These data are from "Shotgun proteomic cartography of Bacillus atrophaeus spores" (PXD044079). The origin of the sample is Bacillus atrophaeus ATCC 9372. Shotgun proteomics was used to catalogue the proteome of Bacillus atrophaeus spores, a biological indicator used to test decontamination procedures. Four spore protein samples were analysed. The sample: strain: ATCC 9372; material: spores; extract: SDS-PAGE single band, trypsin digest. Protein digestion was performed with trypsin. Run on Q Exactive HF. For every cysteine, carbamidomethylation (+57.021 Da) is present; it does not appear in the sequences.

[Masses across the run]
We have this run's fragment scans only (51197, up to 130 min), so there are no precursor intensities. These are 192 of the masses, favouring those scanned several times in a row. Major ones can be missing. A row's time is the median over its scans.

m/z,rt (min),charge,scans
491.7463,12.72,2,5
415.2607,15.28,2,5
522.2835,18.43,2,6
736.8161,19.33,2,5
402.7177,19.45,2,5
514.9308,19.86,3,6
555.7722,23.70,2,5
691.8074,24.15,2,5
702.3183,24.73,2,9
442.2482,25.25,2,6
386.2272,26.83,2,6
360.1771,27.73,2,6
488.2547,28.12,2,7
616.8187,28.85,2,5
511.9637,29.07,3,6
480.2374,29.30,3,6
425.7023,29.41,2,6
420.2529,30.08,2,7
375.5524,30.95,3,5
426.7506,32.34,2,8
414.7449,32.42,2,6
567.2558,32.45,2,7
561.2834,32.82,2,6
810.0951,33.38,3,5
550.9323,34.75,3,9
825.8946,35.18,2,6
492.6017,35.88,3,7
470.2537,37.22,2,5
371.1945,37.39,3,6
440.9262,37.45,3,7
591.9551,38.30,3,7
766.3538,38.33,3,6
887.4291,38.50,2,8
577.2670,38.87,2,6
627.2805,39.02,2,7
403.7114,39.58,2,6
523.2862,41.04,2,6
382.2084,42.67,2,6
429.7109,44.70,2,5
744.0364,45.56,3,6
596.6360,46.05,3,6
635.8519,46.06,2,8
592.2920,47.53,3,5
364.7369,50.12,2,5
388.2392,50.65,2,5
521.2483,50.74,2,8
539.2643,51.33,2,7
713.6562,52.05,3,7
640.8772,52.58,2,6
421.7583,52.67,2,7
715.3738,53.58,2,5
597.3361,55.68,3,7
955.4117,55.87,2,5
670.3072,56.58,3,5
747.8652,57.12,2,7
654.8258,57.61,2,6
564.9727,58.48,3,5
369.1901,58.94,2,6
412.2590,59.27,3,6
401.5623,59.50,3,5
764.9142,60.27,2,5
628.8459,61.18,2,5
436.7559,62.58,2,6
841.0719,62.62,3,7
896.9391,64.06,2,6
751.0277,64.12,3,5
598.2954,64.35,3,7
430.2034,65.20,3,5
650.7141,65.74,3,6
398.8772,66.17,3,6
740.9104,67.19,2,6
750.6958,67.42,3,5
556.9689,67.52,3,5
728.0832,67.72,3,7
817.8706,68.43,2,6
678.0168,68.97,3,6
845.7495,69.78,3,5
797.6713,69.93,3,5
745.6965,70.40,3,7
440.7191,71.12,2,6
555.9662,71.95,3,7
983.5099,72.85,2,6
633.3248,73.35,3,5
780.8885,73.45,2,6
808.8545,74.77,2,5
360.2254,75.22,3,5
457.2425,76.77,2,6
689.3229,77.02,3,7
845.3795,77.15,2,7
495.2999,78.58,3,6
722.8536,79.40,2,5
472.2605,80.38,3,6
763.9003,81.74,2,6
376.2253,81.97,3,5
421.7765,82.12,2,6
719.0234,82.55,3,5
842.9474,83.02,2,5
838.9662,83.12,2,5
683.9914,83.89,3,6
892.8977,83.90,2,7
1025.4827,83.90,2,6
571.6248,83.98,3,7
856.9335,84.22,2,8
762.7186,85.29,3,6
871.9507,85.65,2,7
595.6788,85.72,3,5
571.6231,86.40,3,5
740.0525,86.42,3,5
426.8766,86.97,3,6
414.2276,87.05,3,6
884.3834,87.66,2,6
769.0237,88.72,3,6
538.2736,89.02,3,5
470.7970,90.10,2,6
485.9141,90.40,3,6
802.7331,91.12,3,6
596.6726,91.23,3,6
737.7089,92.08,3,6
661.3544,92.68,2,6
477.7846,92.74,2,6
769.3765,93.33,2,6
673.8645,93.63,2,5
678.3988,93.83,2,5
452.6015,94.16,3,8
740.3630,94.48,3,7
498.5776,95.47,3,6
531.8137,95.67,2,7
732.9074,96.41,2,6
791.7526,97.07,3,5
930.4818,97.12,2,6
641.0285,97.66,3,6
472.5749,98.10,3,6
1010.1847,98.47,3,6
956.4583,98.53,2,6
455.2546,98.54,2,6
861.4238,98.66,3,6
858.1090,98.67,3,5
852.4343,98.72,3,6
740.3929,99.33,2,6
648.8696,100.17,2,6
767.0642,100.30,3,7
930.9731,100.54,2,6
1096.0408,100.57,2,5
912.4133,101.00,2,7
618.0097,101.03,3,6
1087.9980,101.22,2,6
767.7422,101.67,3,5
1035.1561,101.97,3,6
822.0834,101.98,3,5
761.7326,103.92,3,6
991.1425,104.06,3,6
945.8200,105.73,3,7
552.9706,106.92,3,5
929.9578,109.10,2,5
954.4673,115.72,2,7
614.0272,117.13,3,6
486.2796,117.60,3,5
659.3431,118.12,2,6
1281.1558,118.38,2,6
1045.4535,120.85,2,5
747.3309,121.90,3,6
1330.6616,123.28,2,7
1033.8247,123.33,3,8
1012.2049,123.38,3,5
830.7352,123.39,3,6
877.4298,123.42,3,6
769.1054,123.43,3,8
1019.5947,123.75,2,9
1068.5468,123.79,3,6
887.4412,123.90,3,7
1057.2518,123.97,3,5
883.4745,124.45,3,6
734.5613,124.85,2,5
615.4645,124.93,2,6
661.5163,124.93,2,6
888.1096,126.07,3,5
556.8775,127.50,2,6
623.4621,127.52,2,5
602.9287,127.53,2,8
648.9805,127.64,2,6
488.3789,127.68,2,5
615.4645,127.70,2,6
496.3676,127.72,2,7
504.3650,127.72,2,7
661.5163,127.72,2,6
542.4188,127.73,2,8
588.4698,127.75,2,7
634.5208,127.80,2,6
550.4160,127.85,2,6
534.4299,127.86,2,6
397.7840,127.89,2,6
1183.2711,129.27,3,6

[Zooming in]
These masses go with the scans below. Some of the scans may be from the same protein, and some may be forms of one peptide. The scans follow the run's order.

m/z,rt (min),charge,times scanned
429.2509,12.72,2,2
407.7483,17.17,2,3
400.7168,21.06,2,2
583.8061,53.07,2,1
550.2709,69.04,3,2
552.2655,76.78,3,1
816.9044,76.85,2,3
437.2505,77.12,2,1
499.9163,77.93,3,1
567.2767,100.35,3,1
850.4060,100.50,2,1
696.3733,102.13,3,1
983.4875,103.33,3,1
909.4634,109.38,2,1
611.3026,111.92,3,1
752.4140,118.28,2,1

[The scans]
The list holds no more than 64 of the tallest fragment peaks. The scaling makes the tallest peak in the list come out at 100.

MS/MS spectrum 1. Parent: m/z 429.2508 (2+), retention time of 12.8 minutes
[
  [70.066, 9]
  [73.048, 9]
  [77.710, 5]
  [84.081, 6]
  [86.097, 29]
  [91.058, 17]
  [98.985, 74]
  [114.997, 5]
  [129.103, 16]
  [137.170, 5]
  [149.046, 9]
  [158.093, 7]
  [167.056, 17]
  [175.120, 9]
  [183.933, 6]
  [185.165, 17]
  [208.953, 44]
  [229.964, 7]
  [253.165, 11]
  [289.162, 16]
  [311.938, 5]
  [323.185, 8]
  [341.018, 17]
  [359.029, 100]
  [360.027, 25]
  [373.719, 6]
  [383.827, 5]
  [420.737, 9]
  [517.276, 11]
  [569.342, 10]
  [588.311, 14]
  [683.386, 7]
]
Annotated peaks: y1 = 175.120; y2 = 289.162; y4 = 517.276; y5 = 588.311; b5 = 569.342; b6 = 683.386; y1-NH3 = 158.093; b2-NH3 = 253.165; prec-NH3 2+ = 420.737; immonium L/I = 86.097
Proposed sequence: LRAVENR (confidence 0.99)

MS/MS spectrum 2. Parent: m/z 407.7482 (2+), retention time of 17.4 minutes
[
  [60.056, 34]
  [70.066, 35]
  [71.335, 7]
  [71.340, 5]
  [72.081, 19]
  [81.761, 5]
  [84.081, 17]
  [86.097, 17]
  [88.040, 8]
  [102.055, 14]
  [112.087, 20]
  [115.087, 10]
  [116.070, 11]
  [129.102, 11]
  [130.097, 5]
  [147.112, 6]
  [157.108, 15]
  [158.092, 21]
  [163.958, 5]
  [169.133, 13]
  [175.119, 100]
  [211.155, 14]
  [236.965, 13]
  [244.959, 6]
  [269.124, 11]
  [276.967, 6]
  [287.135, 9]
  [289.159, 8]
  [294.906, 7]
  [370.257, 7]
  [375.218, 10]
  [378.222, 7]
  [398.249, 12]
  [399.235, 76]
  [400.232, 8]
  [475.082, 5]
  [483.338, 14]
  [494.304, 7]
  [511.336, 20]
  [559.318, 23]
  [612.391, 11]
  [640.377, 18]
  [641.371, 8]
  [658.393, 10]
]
Annotated peaks: y1 = 175.119; y5 = 559.318; y6 = 658.393; b4 = 398.249; b5 = 511.336; b6 = 640.377; y1-H2O = 157.108; y1-NH3 = 158.092; y2-NH3 = 287.135; y6-NH3 = 641.371; b5-NH3 = 494.304; a4 = 370.257; a5 = 483.338; prec-NH3 2+ = 399.235; immonium V = 72.081; immonium L/I = 86.097; immonium E = 102.055; immonium R-NH3 = 112.087
Proposed sequence: RVAALER (confidence 0.99)

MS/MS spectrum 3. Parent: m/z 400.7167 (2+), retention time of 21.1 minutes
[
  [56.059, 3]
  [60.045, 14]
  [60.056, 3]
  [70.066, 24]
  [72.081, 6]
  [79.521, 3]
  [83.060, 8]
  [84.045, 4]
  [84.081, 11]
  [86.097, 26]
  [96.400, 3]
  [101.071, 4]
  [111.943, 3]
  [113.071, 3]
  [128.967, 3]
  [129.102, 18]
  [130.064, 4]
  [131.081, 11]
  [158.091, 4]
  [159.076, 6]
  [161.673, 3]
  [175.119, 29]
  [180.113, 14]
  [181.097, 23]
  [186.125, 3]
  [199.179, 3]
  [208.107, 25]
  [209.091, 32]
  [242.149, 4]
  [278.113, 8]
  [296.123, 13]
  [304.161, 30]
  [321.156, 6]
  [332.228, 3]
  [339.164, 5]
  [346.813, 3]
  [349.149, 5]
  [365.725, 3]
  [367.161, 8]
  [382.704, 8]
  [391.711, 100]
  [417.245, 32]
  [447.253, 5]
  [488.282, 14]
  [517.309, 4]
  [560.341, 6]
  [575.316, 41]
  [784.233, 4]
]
Annotated peaks: y1 = 175.119; y2 = 304.161; y3 = 417.245; y4 = 488.282; y5 = 575.316; y1-NH3 = 158.091; b2-H2O = 208.107; b2-NH3 = 209.091; b3-NH3 = 296.123; b4-NH3 = 367.161; a1 = 101.071; prec-H2O 2+ = 391.711; int(SA-CO) = 131.081; int(SA) = 159.076; immonium S = 60.045; immonium P = 70.066; immonium E-H2O = 84.045; immonium L/I = 86.097
Proposed sequence: QPSALER (confidence 0.99)

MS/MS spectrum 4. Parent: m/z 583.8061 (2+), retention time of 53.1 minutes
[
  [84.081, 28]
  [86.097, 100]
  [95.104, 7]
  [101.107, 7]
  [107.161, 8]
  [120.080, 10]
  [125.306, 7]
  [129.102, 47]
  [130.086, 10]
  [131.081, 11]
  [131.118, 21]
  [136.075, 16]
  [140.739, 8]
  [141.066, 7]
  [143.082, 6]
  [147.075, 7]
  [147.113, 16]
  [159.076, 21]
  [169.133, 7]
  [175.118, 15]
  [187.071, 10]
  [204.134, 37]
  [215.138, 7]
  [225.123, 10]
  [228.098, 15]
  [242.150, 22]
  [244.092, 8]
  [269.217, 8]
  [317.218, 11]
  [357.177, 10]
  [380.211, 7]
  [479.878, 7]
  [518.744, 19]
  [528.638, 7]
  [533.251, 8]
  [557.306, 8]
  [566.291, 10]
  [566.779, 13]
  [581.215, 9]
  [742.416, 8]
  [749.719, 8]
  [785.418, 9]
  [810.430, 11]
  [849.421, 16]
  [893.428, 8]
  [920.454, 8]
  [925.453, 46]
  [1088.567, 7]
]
Annotated peaks: y1 = 147.113; y6 = 810.430; b2 = 244.092; b3 = 357.177; y1-H2O = 129.102; y1-NH3 = 130.086; immonium K-NH3 = 84.081; immonium L/I = 86.097; immonium K = 101.107; immonium Y = 136.075
Proposed sequence: QDIKDEYKK (confidence 0.25); else something unlisted (confidence 0.75)

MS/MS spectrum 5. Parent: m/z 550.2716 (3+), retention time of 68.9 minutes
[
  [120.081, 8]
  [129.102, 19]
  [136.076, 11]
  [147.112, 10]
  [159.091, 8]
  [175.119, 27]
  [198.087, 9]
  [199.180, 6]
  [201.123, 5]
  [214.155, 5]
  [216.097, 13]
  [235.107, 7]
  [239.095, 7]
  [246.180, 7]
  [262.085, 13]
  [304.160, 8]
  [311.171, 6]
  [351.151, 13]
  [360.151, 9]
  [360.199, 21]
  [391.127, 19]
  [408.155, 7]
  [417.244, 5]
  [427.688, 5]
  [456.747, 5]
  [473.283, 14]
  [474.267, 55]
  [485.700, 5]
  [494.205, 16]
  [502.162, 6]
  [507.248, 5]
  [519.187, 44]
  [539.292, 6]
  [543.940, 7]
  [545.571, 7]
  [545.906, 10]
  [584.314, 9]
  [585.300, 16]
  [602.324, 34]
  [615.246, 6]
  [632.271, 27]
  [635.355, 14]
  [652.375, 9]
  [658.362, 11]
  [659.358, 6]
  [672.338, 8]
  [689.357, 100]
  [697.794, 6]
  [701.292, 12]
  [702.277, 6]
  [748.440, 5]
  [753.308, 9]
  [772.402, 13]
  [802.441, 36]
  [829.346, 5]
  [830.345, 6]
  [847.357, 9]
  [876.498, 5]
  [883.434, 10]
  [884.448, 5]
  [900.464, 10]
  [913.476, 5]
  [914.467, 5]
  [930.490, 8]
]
Annotated peaks: y1 = 175.119; y2 = 304.160; y3 = 417.244; y4 = 474.267; y5 = 602.324; y6 = 689.357; y7 = 802.441; y8 = 930.490; b2 = 262.085; b3 = 391.127; b4 = 519.187; b5 = 632.271; b7 = 847.357; y5-H2O = 584.314; y5-NH3 = 585.300; y8-NH3 = 913.476; y8-H2O 2+ = 456.747; b2-CH4SO = 198.087; b4-NH3 = 502.162; b5-NH3 = 615.246; b6-H2O = 701.292; b6-NH3 = 702.277; b7-H2O = 829.346; int(IS) = 201.123; int(SQ) = 216.097; b7-H2O M+1 = 830.345
Proposed sequence: M[Oxidation]NEQISQLSQGIER (confidence 0.99)

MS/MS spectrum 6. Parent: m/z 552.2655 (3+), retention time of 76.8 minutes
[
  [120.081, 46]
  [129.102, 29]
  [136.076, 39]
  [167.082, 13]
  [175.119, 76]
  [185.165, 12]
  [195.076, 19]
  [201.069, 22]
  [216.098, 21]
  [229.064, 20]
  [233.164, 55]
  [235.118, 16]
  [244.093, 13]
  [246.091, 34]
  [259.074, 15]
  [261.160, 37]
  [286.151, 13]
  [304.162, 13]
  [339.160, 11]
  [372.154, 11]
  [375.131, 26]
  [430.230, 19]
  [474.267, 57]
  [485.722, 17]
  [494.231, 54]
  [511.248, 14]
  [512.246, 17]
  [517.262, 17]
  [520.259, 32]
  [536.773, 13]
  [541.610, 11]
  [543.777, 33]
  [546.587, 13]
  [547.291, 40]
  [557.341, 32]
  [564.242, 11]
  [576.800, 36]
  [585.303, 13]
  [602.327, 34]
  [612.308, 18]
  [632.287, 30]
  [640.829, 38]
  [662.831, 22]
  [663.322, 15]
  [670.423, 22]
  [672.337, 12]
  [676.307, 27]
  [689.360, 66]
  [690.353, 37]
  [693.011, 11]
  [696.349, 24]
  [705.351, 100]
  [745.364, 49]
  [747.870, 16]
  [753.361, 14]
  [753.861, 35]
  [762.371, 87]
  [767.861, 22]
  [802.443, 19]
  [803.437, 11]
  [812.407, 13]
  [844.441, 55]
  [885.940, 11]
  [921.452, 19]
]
Annotated peaks: -
Proposed sequence: no peptide assigned

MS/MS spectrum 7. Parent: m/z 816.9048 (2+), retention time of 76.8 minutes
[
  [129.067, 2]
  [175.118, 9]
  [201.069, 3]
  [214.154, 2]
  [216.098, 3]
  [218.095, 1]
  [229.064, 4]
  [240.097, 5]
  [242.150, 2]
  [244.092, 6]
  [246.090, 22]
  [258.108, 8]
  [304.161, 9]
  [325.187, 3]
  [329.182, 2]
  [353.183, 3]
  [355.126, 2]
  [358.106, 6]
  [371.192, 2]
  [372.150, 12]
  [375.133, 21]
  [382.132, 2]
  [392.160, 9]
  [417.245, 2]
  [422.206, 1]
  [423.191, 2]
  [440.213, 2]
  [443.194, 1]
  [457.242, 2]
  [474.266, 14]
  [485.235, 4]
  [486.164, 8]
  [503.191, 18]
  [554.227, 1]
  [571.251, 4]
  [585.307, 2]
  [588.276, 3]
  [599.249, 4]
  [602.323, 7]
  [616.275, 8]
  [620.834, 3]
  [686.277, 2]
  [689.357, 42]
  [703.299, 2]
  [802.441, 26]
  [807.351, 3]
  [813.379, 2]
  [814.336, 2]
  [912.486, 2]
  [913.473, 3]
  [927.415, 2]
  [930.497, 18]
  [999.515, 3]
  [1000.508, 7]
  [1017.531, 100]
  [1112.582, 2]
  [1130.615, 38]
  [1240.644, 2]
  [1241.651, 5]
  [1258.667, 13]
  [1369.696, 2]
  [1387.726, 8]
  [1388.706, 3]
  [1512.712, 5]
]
Against scan 5, this peptide measures about 16.00 Da lighter. The peaks in common include that scan's y1, y2, y3, y4, y5, y6, y7 and y8. Moved by the same mass: scan 5's b2 to 246.090, b3 to 375.133, b4 to 503.191, b5 to 616.275.
Annotated peaks: y1 = 175.118; y2 = 304.161; y3 = 417.245; y4 = 474.266; y5 = 602.323; y6 = 689.357; y7 = 802.441; y8 = 930.497; y9 = 1017.531; y10 = 1130.615; y11 = 1258.667; y12 = 1387.726; b2 = 246.090; b3 = 375.133; b4 = 503.191; b5 = 616.275; y4-NH3 = 457.242; y8-H2O = 912.486; y8-NH3 = 913.473; y9-H2O = 999.515; y9-NH3 = 1000.508; y11-NH3 = 1241.651; y11-H2O 2+ = 620.834; y12-H2O = 1369.696; b2-NH3 = 229.064; b3-NH3 = 358.106; b4-NH3 = 486.164; b5-NH3 = 599.249; b6-NH3 = 686.277; b7-NH3 = 814.336; b8-NH3 = 927.415; a2 = 218.095; a5 = 588.276; int(QI-CO) = 214.154; int(SQ) = 216.098; int(EQ-H2O) = 240.097; int(QI) = 242.150; int(NE) = 244.092; int(EQ) = 258.108; int(QIS) = 329.182; int(EQI-H2O) = 353.183; int(EQI) = 371.192; int(NEQ) = 372.150; int(NEQI) = 485.235
Proposed sequence: MNEQISQLSQGIER (confidence 0.99)

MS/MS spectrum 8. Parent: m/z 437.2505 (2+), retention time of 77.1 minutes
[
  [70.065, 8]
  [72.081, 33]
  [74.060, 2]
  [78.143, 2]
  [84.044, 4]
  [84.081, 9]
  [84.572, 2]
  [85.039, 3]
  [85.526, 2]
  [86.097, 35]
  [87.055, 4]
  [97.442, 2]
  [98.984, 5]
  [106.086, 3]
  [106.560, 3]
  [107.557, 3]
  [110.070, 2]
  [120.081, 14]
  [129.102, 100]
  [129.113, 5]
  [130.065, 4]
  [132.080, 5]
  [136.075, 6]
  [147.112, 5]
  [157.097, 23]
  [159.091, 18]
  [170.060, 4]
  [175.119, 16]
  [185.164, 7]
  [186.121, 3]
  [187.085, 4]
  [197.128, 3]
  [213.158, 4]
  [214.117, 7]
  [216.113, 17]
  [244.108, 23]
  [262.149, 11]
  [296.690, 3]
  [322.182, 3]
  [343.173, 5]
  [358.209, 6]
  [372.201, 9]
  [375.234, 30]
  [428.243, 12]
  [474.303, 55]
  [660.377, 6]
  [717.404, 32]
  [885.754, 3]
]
Annotated peaks: y1 = 175.119; y2 = 262.149; y3 = 375.234; y4 = 474.303; y5 = 660.377; y6 = 717.404; b2 = 157.097; b3 = 214.117; y3-NH3 = 358.209; y5-NH3 2+ = 322.182; a2 = 129.102; a3 = 186.121; prec-H2O 2+ = 428.243; int(VL-CO) = 185.164; int(VL) = 213.158; int(GW-CO) = 216.113; int(GW) = 244.108; int(VGW) = 343.173; immonium V = 72.081; immonium L/I = 86.097; immonium R = 129.113; immonium W = 159.091
Proposed sequence: GVGWVLSR (confidence 0.99)

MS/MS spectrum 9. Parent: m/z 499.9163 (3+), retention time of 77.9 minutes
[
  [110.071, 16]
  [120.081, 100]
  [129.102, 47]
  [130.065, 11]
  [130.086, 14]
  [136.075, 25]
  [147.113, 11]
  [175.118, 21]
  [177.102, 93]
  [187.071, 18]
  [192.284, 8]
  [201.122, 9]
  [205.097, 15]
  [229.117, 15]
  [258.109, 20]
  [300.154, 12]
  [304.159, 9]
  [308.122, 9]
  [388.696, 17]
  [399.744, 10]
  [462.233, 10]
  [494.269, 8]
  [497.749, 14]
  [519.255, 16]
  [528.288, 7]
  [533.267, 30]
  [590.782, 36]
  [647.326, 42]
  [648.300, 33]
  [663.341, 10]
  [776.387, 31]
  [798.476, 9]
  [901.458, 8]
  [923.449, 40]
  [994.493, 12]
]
Annotated peaks: y1 = 175.118; y2 = 304.159; y4 = 519.255; y5 = 648.300; y6 = 776.387; y6 2+ = 388.696; y7 = 923.449; y7 2+ = 462.233; y8 = 994.493; y8 2+ = 497.749; y9 2+ = 533.267; y10 2+ = 590.782; y11 2+ = 647.326; b2 = 205.097; a2 = 177.102; int(DA) = 187.071; int(ID-CO) = 201.122; int(ID) = 229.117; int(DAA) = 258.109; int(IDA) = 300.154; immonium F = 120.081
Proposed sequence: GFIDAAFKETNER (confidence 0.99)

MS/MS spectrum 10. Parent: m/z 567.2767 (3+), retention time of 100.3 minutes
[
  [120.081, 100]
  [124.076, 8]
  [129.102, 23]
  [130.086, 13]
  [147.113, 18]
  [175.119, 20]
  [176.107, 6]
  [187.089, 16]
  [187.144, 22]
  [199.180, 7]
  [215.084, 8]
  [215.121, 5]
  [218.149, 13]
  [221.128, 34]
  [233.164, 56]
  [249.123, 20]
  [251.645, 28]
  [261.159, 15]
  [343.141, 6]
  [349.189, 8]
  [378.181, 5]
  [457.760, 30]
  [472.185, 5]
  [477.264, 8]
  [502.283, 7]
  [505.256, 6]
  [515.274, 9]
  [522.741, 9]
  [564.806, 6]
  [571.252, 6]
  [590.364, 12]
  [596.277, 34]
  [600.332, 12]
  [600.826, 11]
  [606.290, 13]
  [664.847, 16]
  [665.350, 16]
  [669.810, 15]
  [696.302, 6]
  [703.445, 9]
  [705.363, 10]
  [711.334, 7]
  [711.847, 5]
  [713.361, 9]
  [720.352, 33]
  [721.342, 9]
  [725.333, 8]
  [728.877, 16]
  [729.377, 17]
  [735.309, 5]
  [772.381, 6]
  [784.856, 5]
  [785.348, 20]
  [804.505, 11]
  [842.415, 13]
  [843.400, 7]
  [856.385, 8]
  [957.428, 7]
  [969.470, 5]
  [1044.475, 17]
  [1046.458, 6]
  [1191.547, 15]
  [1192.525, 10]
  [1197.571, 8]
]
Annotated peaks: y1 = 147.113; y2 = 218.149; y3 = 349.189; y5 = 606.290; y6 = 705.363; y7 = 842.415; y9 = 1044.475; y9 2+ = 522.741; y10 = 1191.547; y10 2+ = 596.277; y11 2+ = 669.810; b2 = 261.159; y1-H2O = 129.102; y1-NH3 = 130.086; y12-H2O 2+ = 711.334; y13-H2O 2+ = 784.856; y13-NH3 2+ = 785.348; a2 = 233.164; int(FT-CO) = 221.128; int(FT) = 249.123; immonium F = 120.081
Proposed sequence: LFTFFSDHVEQMAK (confidence 0.99)

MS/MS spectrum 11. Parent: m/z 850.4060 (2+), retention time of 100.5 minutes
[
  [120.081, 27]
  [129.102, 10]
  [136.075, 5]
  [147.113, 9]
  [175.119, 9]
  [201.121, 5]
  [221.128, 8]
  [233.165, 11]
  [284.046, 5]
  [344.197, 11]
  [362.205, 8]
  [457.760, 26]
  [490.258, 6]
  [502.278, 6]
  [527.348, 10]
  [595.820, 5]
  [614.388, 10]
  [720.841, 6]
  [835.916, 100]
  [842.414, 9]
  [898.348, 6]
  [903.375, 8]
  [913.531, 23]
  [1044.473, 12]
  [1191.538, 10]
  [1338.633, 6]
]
Same neutral mass as scan 10, at another charge and at about the same time. The peaks in common include that scan's y1, y7, y9 and y10.
Annotated peaks: y1 = 147.113; y7 = 842.414; y9 = 1044.473; y10 = 1191.538; b3 = 362.205; y1-H2O = 129.102; y2-NH3 = 201.121; b3-H2O = 344.197; a2 = 233.165; immonium F = 120.081
Proposed sequence: LFTFFSDHVEQMAK (confidence 0.90)

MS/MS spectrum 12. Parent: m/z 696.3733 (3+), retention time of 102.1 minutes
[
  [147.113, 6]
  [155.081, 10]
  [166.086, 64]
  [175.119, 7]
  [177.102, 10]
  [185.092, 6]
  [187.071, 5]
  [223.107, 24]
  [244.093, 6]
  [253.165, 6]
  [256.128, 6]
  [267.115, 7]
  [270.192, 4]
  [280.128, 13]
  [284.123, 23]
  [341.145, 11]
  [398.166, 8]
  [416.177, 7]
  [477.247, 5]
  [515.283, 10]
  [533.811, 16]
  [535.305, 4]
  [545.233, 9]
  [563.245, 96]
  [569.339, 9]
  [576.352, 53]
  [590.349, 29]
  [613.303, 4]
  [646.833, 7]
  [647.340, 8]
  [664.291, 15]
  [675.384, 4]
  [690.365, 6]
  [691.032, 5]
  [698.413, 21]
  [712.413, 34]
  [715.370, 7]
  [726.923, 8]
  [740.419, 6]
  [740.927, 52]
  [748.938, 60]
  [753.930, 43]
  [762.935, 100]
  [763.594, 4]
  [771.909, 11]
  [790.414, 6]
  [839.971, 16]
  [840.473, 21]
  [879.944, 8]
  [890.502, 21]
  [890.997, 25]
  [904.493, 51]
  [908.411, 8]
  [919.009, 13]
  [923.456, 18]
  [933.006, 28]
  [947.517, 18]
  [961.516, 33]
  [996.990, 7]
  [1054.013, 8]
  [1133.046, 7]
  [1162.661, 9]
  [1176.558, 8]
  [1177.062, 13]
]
Annotated peaks: y1 = 166.086; y2 = 223.107; y3 = 280.128; y6 = 563.245; y7 = 664.291; y9 = 908.411; b2 = 270.192; b5 = 569.339; b9 2+ = 533.811; b10 2+ = 590.349; b12 2+ = 712.413; b13 2+ = 762.935; b15 2+ = 839.971; b16 2+ = 904.493; b17 2+ = 933.006; b18 2+ = 961.516; y6-H2O = 545.233; b2-NH3 = 253.165; b10-NH3 = 1162.661; b13-H2O 2+ = 753.930; prec-H2O 3+ = 690.365; int(PG) = 155.081; int(GE) = 187.071; int(EN) = 244.093; int(TPG) = 256.128; int(PGE) = 284.123; int(PGEG) = 341.145; int(PGEGG) = 398.166; b15 2+ M+1 = 840.473
Proposed sequence: LRAVENRLNIPFTPGEGGF (confidence 0.99)

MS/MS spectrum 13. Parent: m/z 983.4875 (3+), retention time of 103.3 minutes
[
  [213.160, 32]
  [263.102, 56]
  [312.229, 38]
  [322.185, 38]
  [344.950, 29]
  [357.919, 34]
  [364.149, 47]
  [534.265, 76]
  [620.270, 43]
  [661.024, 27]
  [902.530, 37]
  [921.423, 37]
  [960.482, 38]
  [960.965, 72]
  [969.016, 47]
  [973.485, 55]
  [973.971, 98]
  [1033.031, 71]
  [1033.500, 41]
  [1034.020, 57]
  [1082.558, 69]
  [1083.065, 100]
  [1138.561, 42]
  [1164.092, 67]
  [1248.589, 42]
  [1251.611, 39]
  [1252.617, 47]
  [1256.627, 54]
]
Annotated peaks: y8 = 902.530; y18 2+ = 1033.031; y19 2+ = 1082.558; y20 2+ = 1164.092; y22 2+ = 1256.627; b2 = 263.102; b3 = 364.149; b6 = 620.270; y19 2+ M+1 = 1083.065
Proposed sequence: FDTAGQYVEDDDFVKGEKGEFPIIVK picked at isotope +2 (confidence 0.90)

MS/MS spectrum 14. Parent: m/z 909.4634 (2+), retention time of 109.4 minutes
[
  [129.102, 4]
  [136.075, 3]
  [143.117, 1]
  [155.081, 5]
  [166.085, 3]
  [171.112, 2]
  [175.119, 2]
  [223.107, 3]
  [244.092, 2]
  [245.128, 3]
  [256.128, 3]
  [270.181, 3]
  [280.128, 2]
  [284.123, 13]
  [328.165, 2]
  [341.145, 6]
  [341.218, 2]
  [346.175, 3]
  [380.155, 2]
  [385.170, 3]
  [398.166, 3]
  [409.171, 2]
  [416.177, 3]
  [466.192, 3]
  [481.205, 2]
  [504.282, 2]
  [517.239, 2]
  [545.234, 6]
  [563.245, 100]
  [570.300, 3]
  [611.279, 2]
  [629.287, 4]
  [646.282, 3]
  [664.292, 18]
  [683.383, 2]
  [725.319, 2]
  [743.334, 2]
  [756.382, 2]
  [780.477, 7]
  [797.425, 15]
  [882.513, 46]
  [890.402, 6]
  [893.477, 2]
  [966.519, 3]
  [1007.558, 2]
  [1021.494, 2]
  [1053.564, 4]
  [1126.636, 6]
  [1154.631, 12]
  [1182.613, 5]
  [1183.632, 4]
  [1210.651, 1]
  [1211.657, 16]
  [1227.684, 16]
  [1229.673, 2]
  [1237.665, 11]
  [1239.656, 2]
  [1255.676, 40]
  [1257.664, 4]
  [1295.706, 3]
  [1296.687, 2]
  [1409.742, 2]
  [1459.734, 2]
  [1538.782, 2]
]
Compared with scan 12, this peptide measures about 269.19 Da lighter. Recurring here: that scan's y1, y2, y3, y6 and y7.
Annotated peaks: y1 = 166.085; y2 = 223.107; y3 = 280.128; y4 = 409.171; y5 = 466.192; y6 = 563.245; y7 = 664.292; y10 = 1021.494; b2 = 171.112; b5 = 570.300; b6 = 683.383; b7 = 797.425; b9 = 1007.558; b9 2+ = 504.282; b10 = 1154.631; b11 = 1255.676; b13 = 1409.742; b14 = 1538.782; y6-H2O = 545.234; y7-H2O = 646.282; y9-H2O = 890.402; b8-NH3 = 893.477; b11-H2O = 1237.665; a2 = 143.117; a10 = 1126.636; a11 = 1227.684; int(PG) = 155.081; int(EN) = 244.092; int(PF) = 245.128; int(TPG) = 256.128; int(PGE) = 284.123; int(PFT-H2O) = 328.165; int(PGEG) = 341.145; int(LNI) = 341.218; int(PFT) = 346.175; int(TPGE) = 385.170; int(PGEGG) = 398.166; int(PFTPGE) = 629.287
Proposed sequence: AVENRLNIPFTPGEGGF (confidence 0.99)

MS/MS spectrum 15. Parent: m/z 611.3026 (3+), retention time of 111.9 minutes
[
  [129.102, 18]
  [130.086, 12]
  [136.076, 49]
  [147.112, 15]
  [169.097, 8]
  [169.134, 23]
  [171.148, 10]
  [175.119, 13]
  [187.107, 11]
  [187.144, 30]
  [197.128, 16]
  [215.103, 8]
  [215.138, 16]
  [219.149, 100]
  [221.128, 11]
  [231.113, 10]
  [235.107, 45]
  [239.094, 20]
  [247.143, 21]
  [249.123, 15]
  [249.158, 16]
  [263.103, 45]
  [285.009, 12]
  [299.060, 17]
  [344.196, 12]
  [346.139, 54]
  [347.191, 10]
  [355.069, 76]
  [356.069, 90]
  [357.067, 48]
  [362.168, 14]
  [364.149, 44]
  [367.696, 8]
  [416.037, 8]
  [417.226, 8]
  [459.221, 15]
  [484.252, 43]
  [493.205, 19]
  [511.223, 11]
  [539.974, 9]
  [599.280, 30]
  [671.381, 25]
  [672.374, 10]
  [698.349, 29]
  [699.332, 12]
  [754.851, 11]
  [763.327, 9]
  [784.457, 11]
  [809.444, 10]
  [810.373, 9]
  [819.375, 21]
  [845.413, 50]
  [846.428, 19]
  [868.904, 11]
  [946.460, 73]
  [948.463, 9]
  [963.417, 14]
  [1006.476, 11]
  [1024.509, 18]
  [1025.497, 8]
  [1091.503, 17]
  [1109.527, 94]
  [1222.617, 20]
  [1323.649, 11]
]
Annotated peaks: y1 = 147.112; y3 = 347.191; y4 = 484.252; y5 = 599.280; y6 = 698.349; y7 = 845.413; y8 = 946.460; y9 = 1109.527; y10 = 1222.617; y11 = 1323.649; b2 = 247.143; b3 = 362.168; y1-H2O = 129.102; y1-NH3 = 130.086; y9-H2O = 1091.503; a2 = 219.149; int(DFT-H2O) = 346.139; int(DFT) = 364.149; immonium Y = 136.076
Proposed sequence: VFDFTIYTFVDHAEK (confidence 0.99)

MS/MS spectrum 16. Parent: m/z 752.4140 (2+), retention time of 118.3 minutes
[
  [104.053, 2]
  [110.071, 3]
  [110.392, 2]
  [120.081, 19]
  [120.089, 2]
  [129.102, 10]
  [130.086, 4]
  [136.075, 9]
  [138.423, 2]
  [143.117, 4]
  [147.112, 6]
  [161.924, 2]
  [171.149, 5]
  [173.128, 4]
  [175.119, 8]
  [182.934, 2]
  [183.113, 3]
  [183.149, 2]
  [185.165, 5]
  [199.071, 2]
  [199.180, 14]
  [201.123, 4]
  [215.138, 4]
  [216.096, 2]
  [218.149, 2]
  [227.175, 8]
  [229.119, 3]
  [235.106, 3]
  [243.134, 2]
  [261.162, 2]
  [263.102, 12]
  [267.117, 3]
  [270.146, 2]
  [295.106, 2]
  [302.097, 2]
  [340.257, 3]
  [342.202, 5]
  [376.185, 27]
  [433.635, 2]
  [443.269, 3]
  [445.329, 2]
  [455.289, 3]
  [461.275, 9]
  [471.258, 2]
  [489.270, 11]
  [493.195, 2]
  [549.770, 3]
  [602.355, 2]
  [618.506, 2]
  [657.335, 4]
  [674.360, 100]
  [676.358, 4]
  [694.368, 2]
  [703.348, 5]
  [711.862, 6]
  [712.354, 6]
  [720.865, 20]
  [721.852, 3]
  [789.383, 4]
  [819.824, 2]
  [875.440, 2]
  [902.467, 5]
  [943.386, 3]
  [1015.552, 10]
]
Annotated peaks: y1 = 175.119; y6 = 674.360; y7 = 789.383; y8 = 902.467; y9 = 1015.552; b2 = 263.102; b3 = 376.185; b4 = 489.270; b5 = 602.355; y6-NH3 = 657.335; b4-H2O = 471.258; a2 = 235.106; a4 = 461.275; int(LI-CO) = 199.180; int(DL-CO) = 201.123; int(LI) = 227.175; int(DL) = 229.119; int(LII) = 340.257; int(DLI) = 342.202; immonium F = 120.081
Proposed sequence: FDLIILDPPSFAR (confidence 0.99)

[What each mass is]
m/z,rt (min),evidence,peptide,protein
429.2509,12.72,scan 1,LRAVENR,Spore coat protein (Inner coat) (A0ABM5M2W8)
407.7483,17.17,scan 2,RVAALER,Spore coat protein (Inner coat) (A0ABM5M2W8)
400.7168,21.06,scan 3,QPSALER,Spore coat protein (Inner coat) (A0ABM5M2W8)
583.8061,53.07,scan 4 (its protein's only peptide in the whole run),QDIKDEYKK (only a guess),"flhB, if the peptide is right (rests on one peptide)"
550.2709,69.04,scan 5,M[Oxidation]NEQISQLSQGIER,Spore coat protein (Inner coat) (A0ABM5M2W8)
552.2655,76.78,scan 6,no label,-
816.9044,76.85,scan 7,MNEQISQLSQGIER,Spore coat protein (Inner coat) (A0ABM5M2W8)
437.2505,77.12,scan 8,GVGWVLSR,Methyltransferase (A0ABM5M2P1)
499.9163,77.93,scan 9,GFIDAAFKETNER,Methyltransferase (A0ABM5M2P1)
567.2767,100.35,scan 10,LFTFFSDHVEQMAK,Component of the piezosome (Stressosome) (A0ABM5LVA5)
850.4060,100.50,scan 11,LFTFFSDHVEQMAK,Component of the piezosome (Stressosome) (A0ABM5LVA5)
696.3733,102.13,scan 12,LRAVENRLNIPFTPGEGGF,Spore coat protein (Inner coat) (A0ABM5M2W8)
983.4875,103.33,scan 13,FDTAGQYVEDDDFVKGEKGEFPIIVK picked at isotope +2,Methyltransferase (A0ABM5M2P1)
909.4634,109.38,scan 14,AVENRLNIPFTPGEGGF,Spore coat protein (Inner coat) (A0ABM5M2W8)
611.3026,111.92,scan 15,VFDFTIYTFVDHAEK,Component of the piezosome (Stressosome) (A0ABM5LVA5)
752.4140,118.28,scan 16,FDLIILDPPSFAR,Methyltransferase (A0ABM5M2P1)

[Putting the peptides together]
- Scans 1, 2, 3, 5, 7, 12 and 14: 6 peptides of Spore coat protein (Inner coat) (BATR1942_17800, A0ABM5M2W8). These scans cover residues 40-53, 79-92 and 104-122 of its 122 residues.
- Scans 8, 9, 13 and 16: 4 peptides of Methyltransferase (BATR1942_17120, A0ABM5M2P1). These scans cover residues 60-67, 159-184, 293-305 and 350-362 of its 395 residues.
- Scans 10, 11 and 15: 2 peptides of Component of the piezosome (Stressosome) (BATR1942_04320, A0ABM5LVA5). These scans cover residues 7-20 and 134-148 of its 277 residues.